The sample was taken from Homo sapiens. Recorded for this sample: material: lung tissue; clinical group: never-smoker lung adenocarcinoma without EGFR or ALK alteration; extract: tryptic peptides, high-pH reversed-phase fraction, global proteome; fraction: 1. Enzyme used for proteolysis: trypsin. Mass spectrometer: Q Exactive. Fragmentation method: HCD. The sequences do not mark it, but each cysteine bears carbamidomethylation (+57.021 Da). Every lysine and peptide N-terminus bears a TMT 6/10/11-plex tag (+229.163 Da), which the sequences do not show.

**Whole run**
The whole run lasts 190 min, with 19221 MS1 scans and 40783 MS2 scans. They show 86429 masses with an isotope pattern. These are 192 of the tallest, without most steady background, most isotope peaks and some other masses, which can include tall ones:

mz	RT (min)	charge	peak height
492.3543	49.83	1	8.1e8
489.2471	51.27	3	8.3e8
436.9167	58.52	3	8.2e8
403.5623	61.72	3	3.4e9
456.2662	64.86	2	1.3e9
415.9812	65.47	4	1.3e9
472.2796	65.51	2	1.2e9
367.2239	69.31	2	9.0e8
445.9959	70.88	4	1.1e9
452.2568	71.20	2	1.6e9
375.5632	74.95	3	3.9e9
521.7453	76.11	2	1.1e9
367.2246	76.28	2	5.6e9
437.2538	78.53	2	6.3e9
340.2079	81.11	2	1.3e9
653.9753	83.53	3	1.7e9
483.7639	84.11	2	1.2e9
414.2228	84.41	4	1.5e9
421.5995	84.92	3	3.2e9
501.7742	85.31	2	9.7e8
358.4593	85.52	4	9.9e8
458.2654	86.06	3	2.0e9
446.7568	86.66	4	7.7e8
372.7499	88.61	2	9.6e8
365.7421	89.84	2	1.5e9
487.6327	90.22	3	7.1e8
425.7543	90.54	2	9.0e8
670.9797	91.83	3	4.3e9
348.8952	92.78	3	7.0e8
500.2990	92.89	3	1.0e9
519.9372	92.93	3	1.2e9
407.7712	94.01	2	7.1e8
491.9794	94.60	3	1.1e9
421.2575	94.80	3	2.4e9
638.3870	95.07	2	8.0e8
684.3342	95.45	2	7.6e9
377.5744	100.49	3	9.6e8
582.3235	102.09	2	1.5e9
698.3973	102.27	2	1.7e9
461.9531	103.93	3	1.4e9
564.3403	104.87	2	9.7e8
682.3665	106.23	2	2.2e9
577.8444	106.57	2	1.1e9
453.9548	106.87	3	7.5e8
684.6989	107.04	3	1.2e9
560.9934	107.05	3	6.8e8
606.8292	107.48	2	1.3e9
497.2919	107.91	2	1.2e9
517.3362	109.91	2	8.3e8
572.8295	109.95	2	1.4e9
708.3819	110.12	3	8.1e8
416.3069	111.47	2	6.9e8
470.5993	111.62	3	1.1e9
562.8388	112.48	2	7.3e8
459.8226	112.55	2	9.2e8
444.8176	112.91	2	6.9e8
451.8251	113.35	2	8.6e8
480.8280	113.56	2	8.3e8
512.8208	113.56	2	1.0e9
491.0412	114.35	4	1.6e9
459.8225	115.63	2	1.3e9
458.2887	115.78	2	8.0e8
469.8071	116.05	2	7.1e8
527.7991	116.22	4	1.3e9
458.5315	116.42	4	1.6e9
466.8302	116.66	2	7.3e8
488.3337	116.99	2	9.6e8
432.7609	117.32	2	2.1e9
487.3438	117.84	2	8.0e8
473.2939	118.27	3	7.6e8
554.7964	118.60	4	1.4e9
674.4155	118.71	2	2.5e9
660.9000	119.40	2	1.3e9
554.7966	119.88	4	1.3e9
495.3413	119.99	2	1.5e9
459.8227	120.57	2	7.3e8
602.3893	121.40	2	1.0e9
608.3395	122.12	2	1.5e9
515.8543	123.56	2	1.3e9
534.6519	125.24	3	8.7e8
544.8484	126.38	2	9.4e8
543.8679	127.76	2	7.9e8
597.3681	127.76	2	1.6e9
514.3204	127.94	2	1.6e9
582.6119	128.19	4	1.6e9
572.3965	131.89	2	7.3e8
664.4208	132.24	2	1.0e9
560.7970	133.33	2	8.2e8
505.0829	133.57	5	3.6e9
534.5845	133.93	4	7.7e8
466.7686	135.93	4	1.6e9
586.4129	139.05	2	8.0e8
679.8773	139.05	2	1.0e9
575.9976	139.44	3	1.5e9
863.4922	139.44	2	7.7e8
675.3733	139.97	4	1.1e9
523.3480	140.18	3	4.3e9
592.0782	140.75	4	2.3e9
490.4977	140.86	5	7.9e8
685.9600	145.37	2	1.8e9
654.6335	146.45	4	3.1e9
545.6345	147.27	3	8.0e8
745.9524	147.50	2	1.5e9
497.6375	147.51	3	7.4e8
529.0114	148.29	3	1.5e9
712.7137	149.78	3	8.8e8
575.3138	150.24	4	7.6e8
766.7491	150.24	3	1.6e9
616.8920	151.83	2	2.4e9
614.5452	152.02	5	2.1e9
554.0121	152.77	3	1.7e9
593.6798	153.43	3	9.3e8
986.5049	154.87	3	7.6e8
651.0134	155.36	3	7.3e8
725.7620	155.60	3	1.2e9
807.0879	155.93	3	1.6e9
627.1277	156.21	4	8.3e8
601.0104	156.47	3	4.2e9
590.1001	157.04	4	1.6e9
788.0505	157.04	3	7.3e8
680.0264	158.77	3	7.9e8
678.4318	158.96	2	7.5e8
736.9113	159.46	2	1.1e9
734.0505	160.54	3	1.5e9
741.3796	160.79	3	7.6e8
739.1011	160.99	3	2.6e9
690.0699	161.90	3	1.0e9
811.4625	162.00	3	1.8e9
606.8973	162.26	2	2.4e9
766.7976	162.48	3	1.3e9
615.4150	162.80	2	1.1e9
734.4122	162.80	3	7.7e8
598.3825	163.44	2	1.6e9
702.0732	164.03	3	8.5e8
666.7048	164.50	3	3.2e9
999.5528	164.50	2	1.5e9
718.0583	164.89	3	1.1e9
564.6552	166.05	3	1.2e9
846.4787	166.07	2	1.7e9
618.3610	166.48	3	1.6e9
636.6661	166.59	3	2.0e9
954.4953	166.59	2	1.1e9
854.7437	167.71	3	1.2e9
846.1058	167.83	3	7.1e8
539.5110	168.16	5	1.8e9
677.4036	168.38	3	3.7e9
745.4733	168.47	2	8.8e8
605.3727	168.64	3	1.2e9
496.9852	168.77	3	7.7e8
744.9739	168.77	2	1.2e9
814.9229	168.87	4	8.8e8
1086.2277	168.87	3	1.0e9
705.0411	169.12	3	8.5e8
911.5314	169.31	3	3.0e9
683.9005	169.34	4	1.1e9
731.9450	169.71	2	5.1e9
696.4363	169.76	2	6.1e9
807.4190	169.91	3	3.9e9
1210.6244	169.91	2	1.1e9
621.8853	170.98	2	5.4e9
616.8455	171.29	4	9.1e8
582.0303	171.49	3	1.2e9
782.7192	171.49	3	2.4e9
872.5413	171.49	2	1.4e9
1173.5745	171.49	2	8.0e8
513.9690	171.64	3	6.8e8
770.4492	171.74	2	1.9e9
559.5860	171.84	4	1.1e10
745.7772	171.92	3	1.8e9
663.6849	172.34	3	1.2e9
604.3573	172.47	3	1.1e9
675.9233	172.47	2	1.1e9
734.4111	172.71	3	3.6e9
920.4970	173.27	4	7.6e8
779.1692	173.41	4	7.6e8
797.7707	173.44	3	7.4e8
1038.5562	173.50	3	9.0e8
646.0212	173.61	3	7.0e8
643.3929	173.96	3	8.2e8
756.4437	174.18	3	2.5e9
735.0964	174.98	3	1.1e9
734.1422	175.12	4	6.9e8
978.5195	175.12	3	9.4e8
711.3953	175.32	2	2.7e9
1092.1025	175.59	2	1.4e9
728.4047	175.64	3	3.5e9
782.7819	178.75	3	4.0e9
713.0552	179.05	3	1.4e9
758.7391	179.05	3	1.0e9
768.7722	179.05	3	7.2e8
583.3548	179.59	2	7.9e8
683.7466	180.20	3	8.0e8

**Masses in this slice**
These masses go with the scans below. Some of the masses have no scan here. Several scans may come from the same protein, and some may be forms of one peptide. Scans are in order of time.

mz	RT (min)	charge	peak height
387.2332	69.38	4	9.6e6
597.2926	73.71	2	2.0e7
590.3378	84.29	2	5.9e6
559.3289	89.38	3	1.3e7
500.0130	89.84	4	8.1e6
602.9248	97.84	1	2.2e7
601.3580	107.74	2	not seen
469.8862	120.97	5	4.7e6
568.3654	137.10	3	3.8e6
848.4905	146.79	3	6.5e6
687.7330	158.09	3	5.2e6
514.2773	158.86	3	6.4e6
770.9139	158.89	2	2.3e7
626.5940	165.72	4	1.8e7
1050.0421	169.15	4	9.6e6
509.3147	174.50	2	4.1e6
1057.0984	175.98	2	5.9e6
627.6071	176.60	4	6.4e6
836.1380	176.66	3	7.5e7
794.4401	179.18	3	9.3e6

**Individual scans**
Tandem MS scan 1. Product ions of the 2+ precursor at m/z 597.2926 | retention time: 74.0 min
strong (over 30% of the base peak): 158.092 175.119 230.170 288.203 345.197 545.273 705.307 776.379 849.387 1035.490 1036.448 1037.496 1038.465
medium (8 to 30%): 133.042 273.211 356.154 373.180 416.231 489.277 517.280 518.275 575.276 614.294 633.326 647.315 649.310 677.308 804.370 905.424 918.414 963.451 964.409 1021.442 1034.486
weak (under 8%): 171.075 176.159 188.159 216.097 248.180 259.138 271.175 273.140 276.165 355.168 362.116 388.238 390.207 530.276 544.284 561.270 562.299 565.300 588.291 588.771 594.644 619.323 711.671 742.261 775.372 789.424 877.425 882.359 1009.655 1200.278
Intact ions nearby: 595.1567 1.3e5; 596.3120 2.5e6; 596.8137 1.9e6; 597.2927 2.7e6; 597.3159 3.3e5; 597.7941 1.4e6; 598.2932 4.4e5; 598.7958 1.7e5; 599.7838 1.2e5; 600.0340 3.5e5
Labelled peaks:
133.042 → immonium C(cam)
158.092 → y(1)-NH3
175.119 → y(1)
216.097 → internal NT
230.170 → tag ion
259.138 → y(2)-NH3
276.165 → y(2)
345.197 → b(1)
373.180 → y(3)-NH3
388.238 → a(2)
390.207 → y(3)
416.231 → b(2)
489.277 → y(4)
517.280 → a(3)
545.273 → b(3)
588.291 → parent-H2O^2
588.771 → parent-NH3^2
649.310 → y(5)
677.308 → a(4)
705.307 → b(4)
776.379 → a(5)
804.370 → b(5)
849.387 → y(7)
918.414 → b(6)
Proposed sequence: DAECVNTR (prob. 0.99)

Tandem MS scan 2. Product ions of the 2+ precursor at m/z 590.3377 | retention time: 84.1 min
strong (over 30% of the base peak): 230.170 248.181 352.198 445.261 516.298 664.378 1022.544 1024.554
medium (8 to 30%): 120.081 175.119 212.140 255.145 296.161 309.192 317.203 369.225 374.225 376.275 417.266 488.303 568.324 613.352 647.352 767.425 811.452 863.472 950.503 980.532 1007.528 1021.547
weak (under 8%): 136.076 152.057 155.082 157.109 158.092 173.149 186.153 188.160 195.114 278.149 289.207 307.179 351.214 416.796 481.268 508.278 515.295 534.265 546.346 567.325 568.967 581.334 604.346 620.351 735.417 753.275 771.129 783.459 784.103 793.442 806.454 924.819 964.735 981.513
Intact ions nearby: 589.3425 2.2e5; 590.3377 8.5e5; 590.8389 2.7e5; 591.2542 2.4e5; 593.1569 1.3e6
Labelled peaks:
157.109 → y(1)-H2O
158.092 → y(1)-NH3
175.119 → y(1)
195.114 → internal PP
230.170 → tag ion
255.145 → y(2)-NH3
278.149 → internal PPT-H2O
289.207 → a(1)
296.161 → internal PPT
317.203 → b(1)
351.214 → y(3)-H2O
352.198 → y(3)-NH3
369.225 → y(3)
374.225 → b(2)
417.266 → a(3)
445.261 → b(3)
488.303 → a(4)
516.298 → b(4)
567.325 → y(5)
581.334 → parent-H2O^2
613.352 → b(5)
647.352 → y(6)-NH3
664.378 → y(6)
735.417 → y(7)
783.459 → a(7)
793.442 → b(7)-H2O
806.454 → y(8)
811.452 → b(7)
863.472 → y(9)
Proposed sequence: SGAAPPTPPR (prob. 0.99)

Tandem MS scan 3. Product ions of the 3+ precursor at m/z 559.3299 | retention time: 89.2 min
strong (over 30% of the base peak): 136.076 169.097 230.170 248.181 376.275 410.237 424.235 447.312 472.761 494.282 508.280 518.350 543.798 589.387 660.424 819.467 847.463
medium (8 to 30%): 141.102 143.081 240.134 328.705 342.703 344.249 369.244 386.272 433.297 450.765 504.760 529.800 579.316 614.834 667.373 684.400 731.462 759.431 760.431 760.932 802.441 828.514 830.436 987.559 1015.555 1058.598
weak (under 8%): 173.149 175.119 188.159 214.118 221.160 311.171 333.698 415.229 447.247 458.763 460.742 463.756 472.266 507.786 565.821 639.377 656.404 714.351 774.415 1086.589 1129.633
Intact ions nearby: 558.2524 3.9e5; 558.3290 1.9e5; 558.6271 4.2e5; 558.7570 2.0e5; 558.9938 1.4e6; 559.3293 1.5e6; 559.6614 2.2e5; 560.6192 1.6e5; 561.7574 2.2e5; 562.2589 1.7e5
Labelled peaks:
136.076 → immonium Y
141.102 → internal PA-CO
143.081 → internal AA
169.097 → internal PA
214.118 → internal AAA
230.170 → tag ion
240.134 → internal PAA
311.171 → internal PAAA
333.698 → b(5)-H2O^2
342.703 → b(5)^2
376.275 → y(1)
386.272 → b(1)
415.229 → b(6)-H2O^2
424.235 → b(6)^2
447.312 → y(2)
463.756 → b(7)-H2O^2
472.761 → b(7)^2
508.280 → b(8)^2
518.350 → y(3)
543.798 → b(9)^2
579.316 → b(10)^2
589.387 → y(4)
614.834 → b(11)^2
656.404 → a(5)
660.424 → y(5)
667.373 → b(5)-NH3
684.400 → b(5)
731.462 → y(6)
819.467 → a(6)
828.514 → y(7)
830.436 → b(6)-NH3
847.463 → b(6)
987.559 → a(8)
1015.555 → b(8)
1058.598 → a(9)
1086.589 → b(9)
Proposed sequence: RPGGSYPAAAAAK as its M+1 isotope (prob. 0.99)

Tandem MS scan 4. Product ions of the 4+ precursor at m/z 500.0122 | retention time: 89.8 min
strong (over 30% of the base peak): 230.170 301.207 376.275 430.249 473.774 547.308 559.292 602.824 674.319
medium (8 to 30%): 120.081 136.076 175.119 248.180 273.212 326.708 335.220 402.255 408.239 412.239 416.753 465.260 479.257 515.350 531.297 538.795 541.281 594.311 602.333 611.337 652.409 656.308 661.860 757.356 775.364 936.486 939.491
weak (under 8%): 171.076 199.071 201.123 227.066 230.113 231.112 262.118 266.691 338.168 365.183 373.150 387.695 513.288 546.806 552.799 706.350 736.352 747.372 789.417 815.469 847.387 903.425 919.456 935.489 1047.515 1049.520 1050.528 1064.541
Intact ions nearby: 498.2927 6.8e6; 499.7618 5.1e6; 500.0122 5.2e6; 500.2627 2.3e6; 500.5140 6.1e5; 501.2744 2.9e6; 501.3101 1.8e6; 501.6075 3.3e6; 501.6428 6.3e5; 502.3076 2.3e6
Labelled peaks:
120.081 → immonium F
136.076 → immonium Y
230.113 → internal TQ
230.170 → tag ion
262.118 → internal FN
266.691 → y(2)^2
273.212 → a(1)
301.207 → b(1)
326.708 → y(3)-NH3^2
335.220 → y(3)^2
376.275 → y(1)
402.255 → a(2)
408.239 → y(4)-NH3^2
412.239 → b(2)-H2O
416.753 → y(4)^2
430.249 → b(2)
465.260 → y(5)-NH3^2
473.774 → y(5)^2
515.350 → y(2)-NH3
531.297 → a(3)
538.795 → y(6)-NH3^2
541.281 → b(3)-H2O
547.308 → y(6)^2
559.292 → b(3)
602.824 → y(7)-NH3^2
611.337 → y(7)^2
652.409 → y(3)-NH3
656.308 → b(4)-H2O
661.860 → y(8)^2
674.319 → b(4)
747.372 → a(5)
757.356 → b(5)-H2O
775.364 → b(5)
815.469 → y(4)-NH3
903.425 → b(6)
Proposed sequence: AEEDTQFNYHRK as its M+1 isotope (prob. 0.99)

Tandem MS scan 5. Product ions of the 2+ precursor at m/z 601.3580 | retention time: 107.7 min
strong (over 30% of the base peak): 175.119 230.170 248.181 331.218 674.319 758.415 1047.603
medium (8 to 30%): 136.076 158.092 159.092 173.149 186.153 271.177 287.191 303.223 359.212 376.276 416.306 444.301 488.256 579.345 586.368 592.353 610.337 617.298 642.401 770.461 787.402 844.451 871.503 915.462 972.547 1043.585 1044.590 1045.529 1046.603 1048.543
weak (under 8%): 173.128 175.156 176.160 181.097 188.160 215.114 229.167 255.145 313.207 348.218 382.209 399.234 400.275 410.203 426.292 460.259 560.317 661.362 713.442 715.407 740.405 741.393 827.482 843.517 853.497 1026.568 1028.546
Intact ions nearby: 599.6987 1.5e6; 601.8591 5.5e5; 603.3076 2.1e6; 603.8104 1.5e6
Labelled peaks:
158.092 → y(1)-NH3
175.119 → y(1)
215.114 → y(2)-NH3
230.170 → tag ion
303.223 → a(1)
331.218 → b(1)
416.306 → a(2)
426.292 → b(2)-H2O
444.301 → b(2)
560.317 → y(6)
592.353 → parent-H2O^2
642.401 → b(4)
661.362 → y(7)
713.442 → b(5)
740.405 → y(8)-H2O
741.393 → y(8)-NH3
758.415 → y(8)
770.461 → b(6)
843.517 → a(7)
853.497 → b(7)-H2O
871.503 → b(7)
Proposed sequence: TLPTAGTVGR (prob. 0.99)

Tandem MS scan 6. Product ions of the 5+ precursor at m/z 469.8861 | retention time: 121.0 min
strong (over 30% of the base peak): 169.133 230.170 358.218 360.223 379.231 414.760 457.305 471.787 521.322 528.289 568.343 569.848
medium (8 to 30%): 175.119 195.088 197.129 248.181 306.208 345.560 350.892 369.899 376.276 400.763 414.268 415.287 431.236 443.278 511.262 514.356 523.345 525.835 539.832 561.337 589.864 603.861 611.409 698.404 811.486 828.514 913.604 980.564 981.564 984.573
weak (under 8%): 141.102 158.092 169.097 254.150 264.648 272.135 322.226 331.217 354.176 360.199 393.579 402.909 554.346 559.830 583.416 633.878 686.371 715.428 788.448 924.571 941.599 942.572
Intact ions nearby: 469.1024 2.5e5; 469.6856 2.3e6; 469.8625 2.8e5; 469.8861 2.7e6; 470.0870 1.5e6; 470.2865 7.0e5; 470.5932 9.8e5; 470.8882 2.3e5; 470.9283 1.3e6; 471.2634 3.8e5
Labelled peaks:
141.102 → internal AP-CO
158.092 → y(1)-NH3
169.097 → internal AP
169.133 → internal PV-CO
175.119 → y(1)
195.088 → internal HG
197.129 → internal PV
230.170 → tag ion
254.150 → internal PVG
264.648 → y(5)^2
272.135 → y(2)-NH3
331.217 → b(1)
354.176 → internal PAAN
358.218 → b(4)^2
360.199 → y(3)
360.223 → b(7)^3
379.231 → b(8)^3
402.909 → b(9)^3
414.760 → b(5)^2
415.287 → internal GK
431.236 → y(4)
443.278 → y(6)^2
471.787 → y(7)^2
511.262 → y(5)-NH3
514.356 → internal VGK
521.322 → y(8)^2
528.289 → y(5)
539.832 → b(7)^2
559.830 → b(8)-NH3^2
561.337 → y(9)-NH3^2
568.343 → b(8)^2
569.848 → y(9)^2
603.861 → b(9)^2
611.409 → internal PVGK
633.878 → y(11)^2
698.404 → b(4)-NH3
715.428 → b(4)
811.486 → b(5)-NH3
828.514 → b(5)
913.604 → a(6)
924.571 → b(6)-NH3
941.599 → b(6)
942.572 → y(7)
Proposed sequence: TLRDLIHGAPVGKPAANR as its M+1 isotope (prob. 0.99)

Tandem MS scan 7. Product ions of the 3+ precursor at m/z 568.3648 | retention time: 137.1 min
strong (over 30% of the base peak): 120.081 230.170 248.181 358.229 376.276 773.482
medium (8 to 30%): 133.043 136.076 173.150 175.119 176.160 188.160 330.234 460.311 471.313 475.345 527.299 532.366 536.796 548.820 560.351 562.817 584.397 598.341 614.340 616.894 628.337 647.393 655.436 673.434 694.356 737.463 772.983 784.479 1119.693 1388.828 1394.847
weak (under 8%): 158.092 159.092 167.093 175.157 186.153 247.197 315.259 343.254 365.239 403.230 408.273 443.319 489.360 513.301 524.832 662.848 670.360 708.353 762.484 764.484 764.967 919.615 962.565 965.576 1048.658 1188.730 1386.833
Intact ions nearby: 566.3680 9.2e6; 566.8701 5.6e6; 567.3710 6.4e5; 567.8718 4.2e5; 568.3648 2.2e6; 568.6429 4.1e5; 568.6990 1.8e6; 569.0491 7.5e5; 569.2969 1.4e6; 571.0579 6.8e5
Labelled peaks:
159.092 → immonium W
230.170 → tag ion
330.234 → a(1)
358.229 → b(1)
376.276 → y(1)
443.319 → a(2)
460.311 → y(3)^2
471.313 → b(2)
524.832 → y(4)^2
560.351 → y(5)^2
584.397 → b(3)
616.894 → y(6)^2
655.436 → b(4)
673.434 → y(7)^2
784.479 → b(5)
919.615 → y(3)
1048.658 → y(4)
1119.693 → y(5)
Proposed sequence: QLIAEWKK (prob. 0.99)

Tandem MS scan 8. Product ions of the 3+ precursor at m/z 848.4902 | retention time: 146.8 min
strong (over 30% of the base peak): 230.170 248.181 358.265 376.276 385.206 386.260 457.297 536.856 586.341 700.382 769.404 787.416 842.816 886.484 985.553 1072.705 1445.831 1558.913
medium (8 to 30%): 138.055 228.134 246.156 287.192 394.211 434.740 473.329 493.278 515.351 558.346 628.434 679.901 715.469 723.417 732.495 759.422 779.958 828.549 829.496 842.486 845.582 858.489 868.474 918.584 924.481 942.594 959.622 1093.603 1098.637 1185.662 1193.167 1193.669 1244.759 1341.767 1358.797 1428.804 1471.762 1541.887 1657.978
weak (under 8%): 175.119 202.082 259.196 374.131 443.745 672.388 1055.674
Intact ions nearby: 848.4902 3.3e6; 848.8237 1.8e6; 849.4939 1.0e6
Labelled peaks:
202.082 → internal NS
228.134 → internal IN
230.170 → tag ion
259.196 → a(1)
287.192 → b(1)
358.265 → a(2)
374.131 → internal SNGD
376.276 → y(1)
386.260 → b(2)
457.297 → b(3)
515.351 → y(2)-NH3
536.856 → y(7)^2
558.346 → a(4)
586.341 → b(4)
628.434 → y(3)-NH3
672.388 → a(5)
679.901 → y(10)^2
700.382 → b(5)
715.469 → y(4)-NH3
723.417 → y(11)^2
732.495 → y(4)
759.422 → a(6)
769.404 → b(6)-H2O
779.958 → y(12)^2
787.416 → b(6)
828.549 → y(5)-NH3
829.496 → y(13)^2
842.486 → parent-H2O^3
842.816 → parent-NH3^3
845.582 → y(5)
858.489 → a(7)
868.474 → b(7)-H2O
886.484 → b(7)
942.594 → y(6)-NH3
959.622 → y(6)
985.553 → b(8)
1055.674 → y(7)-NH3
1072.705 → y(7)
1098.637 → b(9)
1185.662 → b(10)
1244.759 → y(9)
1341.767 → y(10)-NH3
1358.797 → y(10)
1428.804 → y(11)-NH3
1445.831 → y(11)
1471.762 → b(13)
1541.887 → y(12)-NH3
1558.913 → y(12)
1657.978 → y(13)
Proposed sequence: GVAENSVVISNGDINLSLRK (prob. 0.99)

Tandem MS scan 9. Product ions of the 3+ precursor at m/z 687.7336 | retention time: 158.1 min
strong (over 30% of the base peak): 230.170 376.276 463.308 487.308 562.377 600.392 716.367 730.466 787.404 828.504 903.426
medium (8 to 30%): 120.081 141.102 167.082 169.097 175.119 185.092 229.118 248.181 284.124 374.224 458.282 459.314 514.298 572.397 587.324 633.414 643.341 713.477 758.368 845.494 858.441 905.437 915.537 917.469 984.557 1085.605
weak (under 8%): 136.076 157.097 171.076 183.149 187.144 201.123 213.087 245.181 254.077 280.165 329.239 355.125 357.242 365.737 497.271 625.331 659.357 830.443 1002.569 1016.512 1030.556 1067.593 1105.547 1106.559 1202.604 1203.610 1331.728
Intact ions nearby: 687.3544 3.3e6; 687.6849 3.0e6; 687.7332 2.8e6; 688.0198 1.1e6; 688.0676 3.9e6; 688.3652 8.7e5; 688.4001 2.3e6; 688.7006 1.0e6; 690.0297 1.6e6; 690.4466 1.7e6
Labelled peaks:
141.102 → internal PA-CO
169.097 → internal PA
185.092 → internal DP-CO
201.123 → internal SL
213.087 → internal DP
229.118 → internal ID
230.170 → tag ion
284.124 → internal DPA
365.737 → y(5)^2
374.224 → b(2)
376.276 → y(1)
459.314 → a(3)
463.308 → y(2)
487.308 → b(3)
562.377 → y(3)
572.397 → a(4)
600.392 → b(4)
633.414 → y(4)
713.477 → b(5)
730.466 → y(5)
828.504 → b(6)
845.494 → y(6)
915.537 → b(7)
984.557 → b(8)-H2O
1002.569 → b(8)
1085.605 → b(9)-H2O
1331.728 → b(11)
Proposed sequence: GSLLIDSSTIDPAVSK (prob. 0.99)
Likely also present: VEEEAAPSIFDEPLER (3+), giving y(1) 175.119, b(2) 458.282, y(4) 514.298, b(3) 587.324, y(5) 643.341, b(4) 716.367, y(6) 758.368, b(5) 787.404, b(6) 858.441, y(7) 905.437, y(9) 1105.547, y(10) 1202.604

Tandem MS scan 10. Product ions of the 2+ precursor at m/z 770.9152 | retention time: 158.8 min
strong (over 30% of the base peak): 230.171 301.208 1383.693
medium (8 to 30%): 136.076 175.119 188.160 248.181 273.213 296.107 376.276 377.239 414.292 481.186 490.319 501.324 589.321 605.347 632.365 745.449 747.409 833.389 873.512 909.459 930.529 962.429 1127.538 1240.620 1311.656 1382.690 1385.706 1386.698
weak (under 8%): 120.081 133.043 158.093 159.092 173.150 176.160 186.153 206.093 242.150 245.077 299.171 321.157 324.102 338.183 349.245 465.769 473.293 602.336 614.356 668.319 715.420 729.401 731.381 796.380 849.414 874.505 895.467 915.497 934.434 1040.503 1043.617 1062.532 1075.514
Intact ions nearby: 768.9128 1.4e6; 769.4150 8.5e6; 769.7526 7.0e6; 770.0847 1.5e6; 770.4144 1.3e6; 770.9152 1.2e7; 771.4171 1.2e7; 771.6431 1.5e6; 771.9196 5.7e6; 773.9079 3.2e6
Labelled peaks:
133.043 → immonium C(cam)
136.076 → immonium Y
158.093 → y(1)-NH3
175.119 → y(1)
230.171 → tag ion
273.213 → a(1)
299.171 → internal LQG
301.208 → b(1)
321.157 → y(2)-NH3
338.183 → y(2)
414.292 → b(2)
481.186 → y(3)-NH3
501.324 → b(3)
614.356 → b(4)-H2O
632.365 → b(4)
668.319 → y(5)
745.449 → b(5)
796.380 → y(6)
873.512 → b(6)
909.459 → y(7)
930.529 → b(7)
1040.503 → y(8)
1043.617 → b(8)
1127.538 → y(9)
1240.620 → y(10)
Proposed sequence: AISMLQGLCYR (prob. 0.99)

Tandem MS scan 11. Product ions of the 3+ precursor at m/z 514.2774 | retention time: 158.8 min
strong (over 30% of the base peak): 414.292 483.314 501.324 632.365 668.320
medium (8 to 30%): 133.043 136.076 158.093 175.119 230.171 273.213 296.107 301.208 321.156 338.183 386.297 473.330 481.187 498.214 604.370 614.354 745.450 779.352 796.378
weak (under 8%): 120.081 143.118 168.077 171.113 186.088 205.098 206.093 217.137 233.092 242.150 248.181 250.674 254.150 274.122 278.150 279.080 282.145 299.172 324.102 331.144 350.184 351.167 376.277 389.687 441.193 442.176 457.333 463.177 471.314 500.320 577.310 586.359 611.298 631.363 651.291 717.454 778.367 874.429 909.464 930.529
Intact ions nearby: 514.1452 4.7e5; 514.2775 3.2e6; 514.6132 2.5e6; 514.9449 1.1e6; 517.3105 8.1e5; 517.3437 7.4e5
The same neutral mass as scan 10, in a different charge state and at about the same time. The peaks in common include scan 10's b(4), b(5), b(7), y(1), y(2), y(5), y(6) and y(7).
Labelled peaks:
133.043 → immonium C(cam)
136.076 → immonium Y
143.118 → internal GL-CO
158.093 → y(1)-NH3
171.113 → internal GL
175.119 → y(1)
186.088 → internal QG
230.171 → tag ion
242.150 → internal LQ
273.213 → a(1)
274.122 → internal LC
296.107 → internal CY-CO
299.172 → internal LQG
301.208 → b(1)
321.156 → y(2)-NH3
324.102 → internal CY
331.144 → internal GLC
338.183 → y(2)
386.297 → a(2)
414.292 → b(2)
473.330 → a(3)
481.187 → y(3)-NH3
483.314 → b(3)-H2O
498.214 → y(3)
501.324 → b(3)
604.370 → a(4)
611.298 → y(4)
614.354 → b(4)-H2O
632.365 → b(4)
651.291 → y(5)-NH3
668.320 → y(5)
717.454 → a(5)
745.450 → b(5)
779.352 → y(6)-NH3
796.378 → y(6)
909.464 → y(7)
930.529 → b(7)
Proposed sequence: AISMLQGLCYR (prob. 0.99)

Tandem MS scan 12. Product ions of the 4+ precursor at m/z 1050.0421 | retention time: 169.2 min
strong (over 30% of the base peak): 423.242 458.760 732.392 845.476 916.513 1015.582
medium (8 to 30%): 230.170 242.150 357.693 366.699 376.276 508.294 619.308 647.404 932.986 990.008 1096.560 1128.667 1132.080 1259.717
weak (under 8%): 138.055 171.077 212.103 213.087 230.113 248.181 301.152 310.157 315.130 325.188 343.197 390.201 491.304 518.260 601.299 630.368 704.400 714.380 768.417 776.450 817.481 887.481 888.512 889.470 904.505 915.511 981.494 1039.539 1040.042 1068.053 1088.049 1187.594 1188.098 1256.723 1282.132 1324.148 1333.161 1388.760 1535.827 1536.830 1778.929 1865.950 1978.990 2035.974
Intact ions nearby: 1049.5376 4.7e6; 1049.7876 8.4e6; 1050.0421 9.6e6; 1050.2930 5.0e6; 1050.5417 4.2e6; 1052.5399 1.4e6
Labelled peaks:
212.103 → internal QT-H2O
230.113 → internal QT
230.170 → tag ion
242.150 → internal LQ
301.152 → internal VNS
315.130 → internal NEA
325.188 → internal QTL-H2O
343.197 → internal QTL
376.276 → y(1)
390.201 → b(1)
491.304 → y(2)
518.260 → b(2)
601.299 → b(3)-H2O
619.308 → b(3)
630.368 → y(8)^2
647.404 → y(3)
704.400 → a(4)
714.380 → b(4)-H2O
732.392 → b(4)
768.417 → y(10)^2
776.450 → y(4)
817.481 → a(5)
845.476 → b(5)
887.481 → y(5)-NH3
889.470 → y(12)^2
904.505 → y(5)
916.513 → b(6)
932.986 → y(13)^2
981.494 → y(14)-NH3^2
990.008 → y(14)^2
1015.582 → b(7)
1039.539 → y(15)^2
1040.042 → y(15)^2 M+1
1068.053 → y(16)^2
1088.049 → y(17)-NH3^2
1096.560 → y(17)^2
1128.667 → b(8)
1132.080 → y(18)^2
1187.594 → y(19)-H2O^2
1188.098 → y(19)-NH3^2
1256.723 → b(9)
1259.717 → y(8)
1282.132 → y(21)^2
1324.148 → y(22)-NH3^2
1388.760 → y(9)
1535.827 → y(10)
1536.830 → y(10) M+1
1978.990 → y(14)
Proposed sequence: CQTLLAVLQTSSTGNEAGGVNSNQFEELLQERDK as its M+2 isotope (prob. 0.98)

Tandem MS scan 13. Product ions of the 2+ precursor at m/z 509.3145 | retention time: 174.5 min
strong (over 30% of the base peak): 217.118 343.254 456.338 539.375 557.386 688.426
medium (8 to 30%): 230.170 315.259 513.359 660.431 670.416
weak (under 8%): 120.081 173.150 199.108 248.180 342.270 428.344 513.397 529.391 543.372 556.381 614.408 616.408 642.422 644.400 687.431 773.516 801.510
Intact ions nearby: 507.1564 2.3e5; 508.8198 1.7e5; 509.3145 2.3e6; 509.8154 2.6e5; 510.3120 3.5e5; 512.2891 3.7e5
Labelled peaks:
199.108 → y(2)-H2O
217.118 → y(2)
230.170 → tag ion
315.259 → a(1)
343.254 → b(1)
428.344 → a(2)
456.338 → b(2)
529.391 → a(3)
539.375 → b(3)-H2O
557.386 → b(3)
660.431 → a(4)
670.416 → b(4)-H2O
688.426 → b(4)
773.516 → a(5)
801.510 → b(5)
Proposed sequence: IITMLPT (prob. 0.85); alternatively ILTMIPT (prob. 0.10)

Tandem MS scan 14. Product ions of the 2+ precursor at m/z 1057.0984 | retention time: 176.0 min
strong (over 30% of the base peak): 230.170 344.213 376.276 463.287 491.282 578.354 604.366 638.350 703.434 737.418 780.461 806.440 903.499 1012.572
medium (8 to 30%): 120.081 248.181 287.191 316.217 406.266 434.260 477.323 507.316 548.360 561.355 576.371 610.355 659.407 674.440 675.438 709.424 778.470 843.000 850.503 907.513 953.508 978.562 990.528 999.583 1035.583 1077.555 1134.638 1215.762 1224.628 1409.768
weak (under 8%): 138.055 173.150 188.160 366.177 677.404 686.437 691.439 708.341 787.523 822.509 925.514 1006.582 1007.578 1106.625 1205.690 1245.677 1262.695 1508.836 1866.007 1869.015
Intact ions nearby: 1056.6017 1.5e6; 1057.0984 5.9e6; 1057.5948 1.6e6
Labelled peaks:
120.081 → immonium F
230.170 → tag ion
316.217 → a(1)
344.213 → b(1)
376.276 → y(1)
463.287 → a(2)
491.282 → b(2)
507.316 → y(2)
576.371 → a(3)
578.354 → y(3)
604.366 → b(3)
675.438 → a(4)
691.439 → y(4)
703.434 → b(4)
778.470 → y(5)
822.509 → a(5)
850.503 → b(5)
907.513 → y(6)
978.562 → b(6)
1006.582 → y(7)
1007.578 → y(7) M+1
1035.583 → b(7)
1106.625 → b(8)
1134.638 → y(9)
1205.690 → b(9)
1245.677 → y(10)-NH3
1262.695 → y(10)
1409.768 → y(11)
1508.836 → y(12)
Proposed sequence: NFLVFQGAVESIAMK as its M+1 isotope (prob. 0.99)

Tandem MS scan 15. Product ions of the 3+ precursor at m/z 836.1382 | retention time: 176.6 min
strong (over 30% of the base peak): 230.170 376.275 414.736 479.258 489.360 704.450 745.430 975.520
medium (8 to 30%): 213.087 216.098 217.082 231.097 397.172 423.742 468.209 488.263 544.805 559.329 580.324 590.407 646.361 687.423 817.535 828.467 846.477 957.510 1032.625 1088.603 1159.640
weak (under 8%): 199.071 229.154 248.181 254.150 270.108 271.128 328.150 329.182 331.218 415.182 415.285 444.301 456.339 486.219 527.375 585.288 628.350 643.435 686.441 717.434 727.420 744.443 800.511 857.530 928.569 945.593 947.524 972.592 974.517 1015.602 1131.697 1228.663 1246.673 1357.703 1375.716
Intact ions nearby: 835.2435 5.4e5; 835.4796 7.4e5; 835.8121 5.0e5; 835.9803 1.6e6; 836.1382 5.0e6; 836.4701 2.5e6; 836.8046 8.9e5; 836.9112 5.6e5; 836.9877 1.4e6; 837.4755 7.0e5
Labelled peaks:
199.071 → internal SE-H2O
213.087 → internal TE-H2O
216.098 → internal SQ
217.082 → internal SE
230.170 → tag ion
231.097 → internal TE
329.182 → internal SQL
331.218 → b(1)
376.275 → y(1)
444.301 → b(2)
489.360 → y(2)
559.329 → b(3)
590.407 → y(3)
628.350 → b(4)-H2O
646.361 → b(4)
686.441 → y(4)-H2O
687.423 → y(4)-NH3
704.450 → y(4)
717.434 → a(5)
727.420 → b(5)-H2O
745.430 → b(5)
800.511 → y(5)-NH3
817.535 → y(5)
828.467 → b(6)-H2O
846.477 → b(6)
928.569 → y(6)-NH3
945.593 → y(6)
947.524 → a(7)
957.510 → b(7)-H2O
975.520 → b(7)
1015.602 → y(7)-NH3
1032.625 → y(7)
1088.603 → b(8)
1131.697 → y(8)
1159.640 → b(9)
1228.663 → b(10)-H2O
1246.673 → b(10)
1357.703 → b(11)-H2O
1375.716 → b(11)
Proposed sequence: TLDSVTELASEVSQLNTIK (prob. 0.99)

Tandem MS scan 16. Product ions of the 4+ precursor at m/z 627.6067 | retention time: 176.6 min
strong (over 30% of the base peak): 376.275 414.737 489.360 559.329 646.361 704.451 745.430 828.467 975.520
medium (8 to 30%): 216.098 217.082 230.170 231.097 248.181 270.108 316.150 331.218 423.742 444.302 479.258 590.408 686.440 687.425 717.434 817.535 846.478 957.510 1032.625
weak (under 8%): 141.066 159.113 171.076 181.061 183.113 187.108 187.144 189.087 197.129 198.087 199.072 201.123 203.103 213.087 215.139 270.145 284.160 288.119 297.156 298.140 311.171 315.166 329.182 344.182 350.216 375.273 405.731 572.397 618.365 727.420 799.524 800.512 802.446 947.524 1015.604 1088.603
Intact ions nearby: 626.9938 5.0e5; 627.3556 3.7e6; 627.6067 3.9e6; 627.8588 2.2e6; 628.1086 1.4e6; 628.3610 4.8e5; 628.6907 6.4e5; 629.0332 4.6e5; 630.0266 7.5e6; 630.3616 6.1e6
Labelled peaks:
159.113 → internal SV-CO
183.113 → internal VT-H2O
187.108 → internal SV
187.144 → internal TI-CO
189.087 → internal SE-CO
197.129 → internal TI-H2O
198.087 → internal SQ-H2O
199.072 → internal SE-H2O
201.123 → internal VT
203.103 → internal TE-CO
213.087 → internal TE-H2O
215.139 → internal TI
216.098 → internal SQ
217.082 → internal SE
230.170 → tag ion
231.097 → internal TE
270.108 → internal ASE-H2O
288.119 → internal ASE
297.156 → internal VSQ-H2O
298.140 → internal LDS-H2O
311.171 → internal SQL-H2O
315.166 → internal VSQ
316.150 → internal LDS
329.182 → internal SQL
331.218 → b(1)
344.182 → internal TEL
376.275 → y(1)
444.302 → b(2)
489.360 → y(2)
559.329 → b(3)
572.397 → y(3)-H2O
590.408 → y(3)
618.365 → a(4)
646.361 → b(4)
686.440 → y(4)-H2O
687.425 → y(4)-NH3
704.451 → y(4)
717.434 → a(5)
727.420 → b(5)-H2O
745.430 → b(5)
799.524 → y(5)-H2O
800.512 → y(5)-NH3
817.535 → y(5)
828.467 → b(6)-H2O
846.478 → b(6)
947.524 → a(7)
957.510 → b(7)-H2O
975.520 → b(7)
1015.604 → y(7)-NH3
1032.625 → y(7)
1088.603 → b(8)
Proposed sequence: TLDSVTELASEVSQLNTIK as its M+1 isotope (prob. 0.99)

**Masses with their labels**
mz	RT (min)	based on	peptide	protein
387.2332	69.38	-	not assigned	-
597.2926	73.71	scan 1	DAECVNTR	LTBP2
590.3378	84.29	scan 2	SGAAPPTPPR	LTBP2
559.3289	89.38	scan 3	RPGGSYPAAAAAK as its M+1 isotope	LTBP2
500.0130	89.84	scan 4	AEEDTQFNYHRK as its M+1 isotope	SMC1A
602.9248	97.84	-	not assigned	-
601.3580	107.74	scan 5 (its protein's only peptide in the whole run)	TLPTAGTVGR	SETD1A (rests on one peptide)
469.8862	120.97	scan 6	TLRDLIHGAPVGKPAANR as its M+1 isotope	SMC1A
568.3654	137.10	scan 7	QLIAEWKK	TRIP11
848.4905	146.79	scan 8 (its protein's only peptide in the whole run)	GVAENSVVISNGDINLSLRK	COIL (rests on one peptide)
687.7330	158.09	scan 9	GSLLIDSSTIDPAVSK	HIBADH
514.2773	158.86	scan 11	AISMLQGLCYR	LTBP2
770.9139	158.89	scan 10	AISMLQGLCYR	LTBP2
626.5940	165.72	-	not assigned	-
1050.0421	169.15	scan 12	CQTLLAVLQTSSTGNEAGGVNSNQFEELLQERDK as its M+2 isotope	TRIP11
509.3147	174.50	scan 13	IITMLPT	HIBADH (or a close relative)
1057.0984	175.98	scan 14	NFLVFQGAVESIAMK as its M+1 isotope	SMC1A
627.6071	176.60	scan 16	TLDSVTELASEVSQLNTIK as its M+1 isotope	TRIP11
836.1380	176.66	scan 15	TLDSVTELASEVSQLNTIK	TRIP11
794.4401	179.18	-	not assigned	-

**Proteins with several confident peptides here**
- Scans 1, 2, 3, 10 and 11: 4 peptides of Latent-transforming growth factor beta-binding protein 2 (LTBP2, Q14767). These scans cover residues 55-67, 151-160, 634-641 and 666-676 of its 1821 residues.
- Scans 4, 6 and 14: 3 peptides of Structural maintenance of chromosomes protein 1A (SMC1A, Q14683). These scans cover residues 60-77, 132-146 and 178-189 of its 1233 residues.
- Scans 7, 12, 15 and 16: 3 peptides of Thyroid receptor-interacting protein 11 (TRIP11, Q15643). These scans cover residues 887-905, 1180-1213 and 1700-1707 of its 1979 residues.
- Scans 9 and 13: 2 peptides of 3-hydroxyisobutyrate dehydrogenase, mitochondrial (HIBADH, P31937). These scans cover residues 99-105 and 126-141 of its 336 residues. 1 of the peptides could also come from a close relative.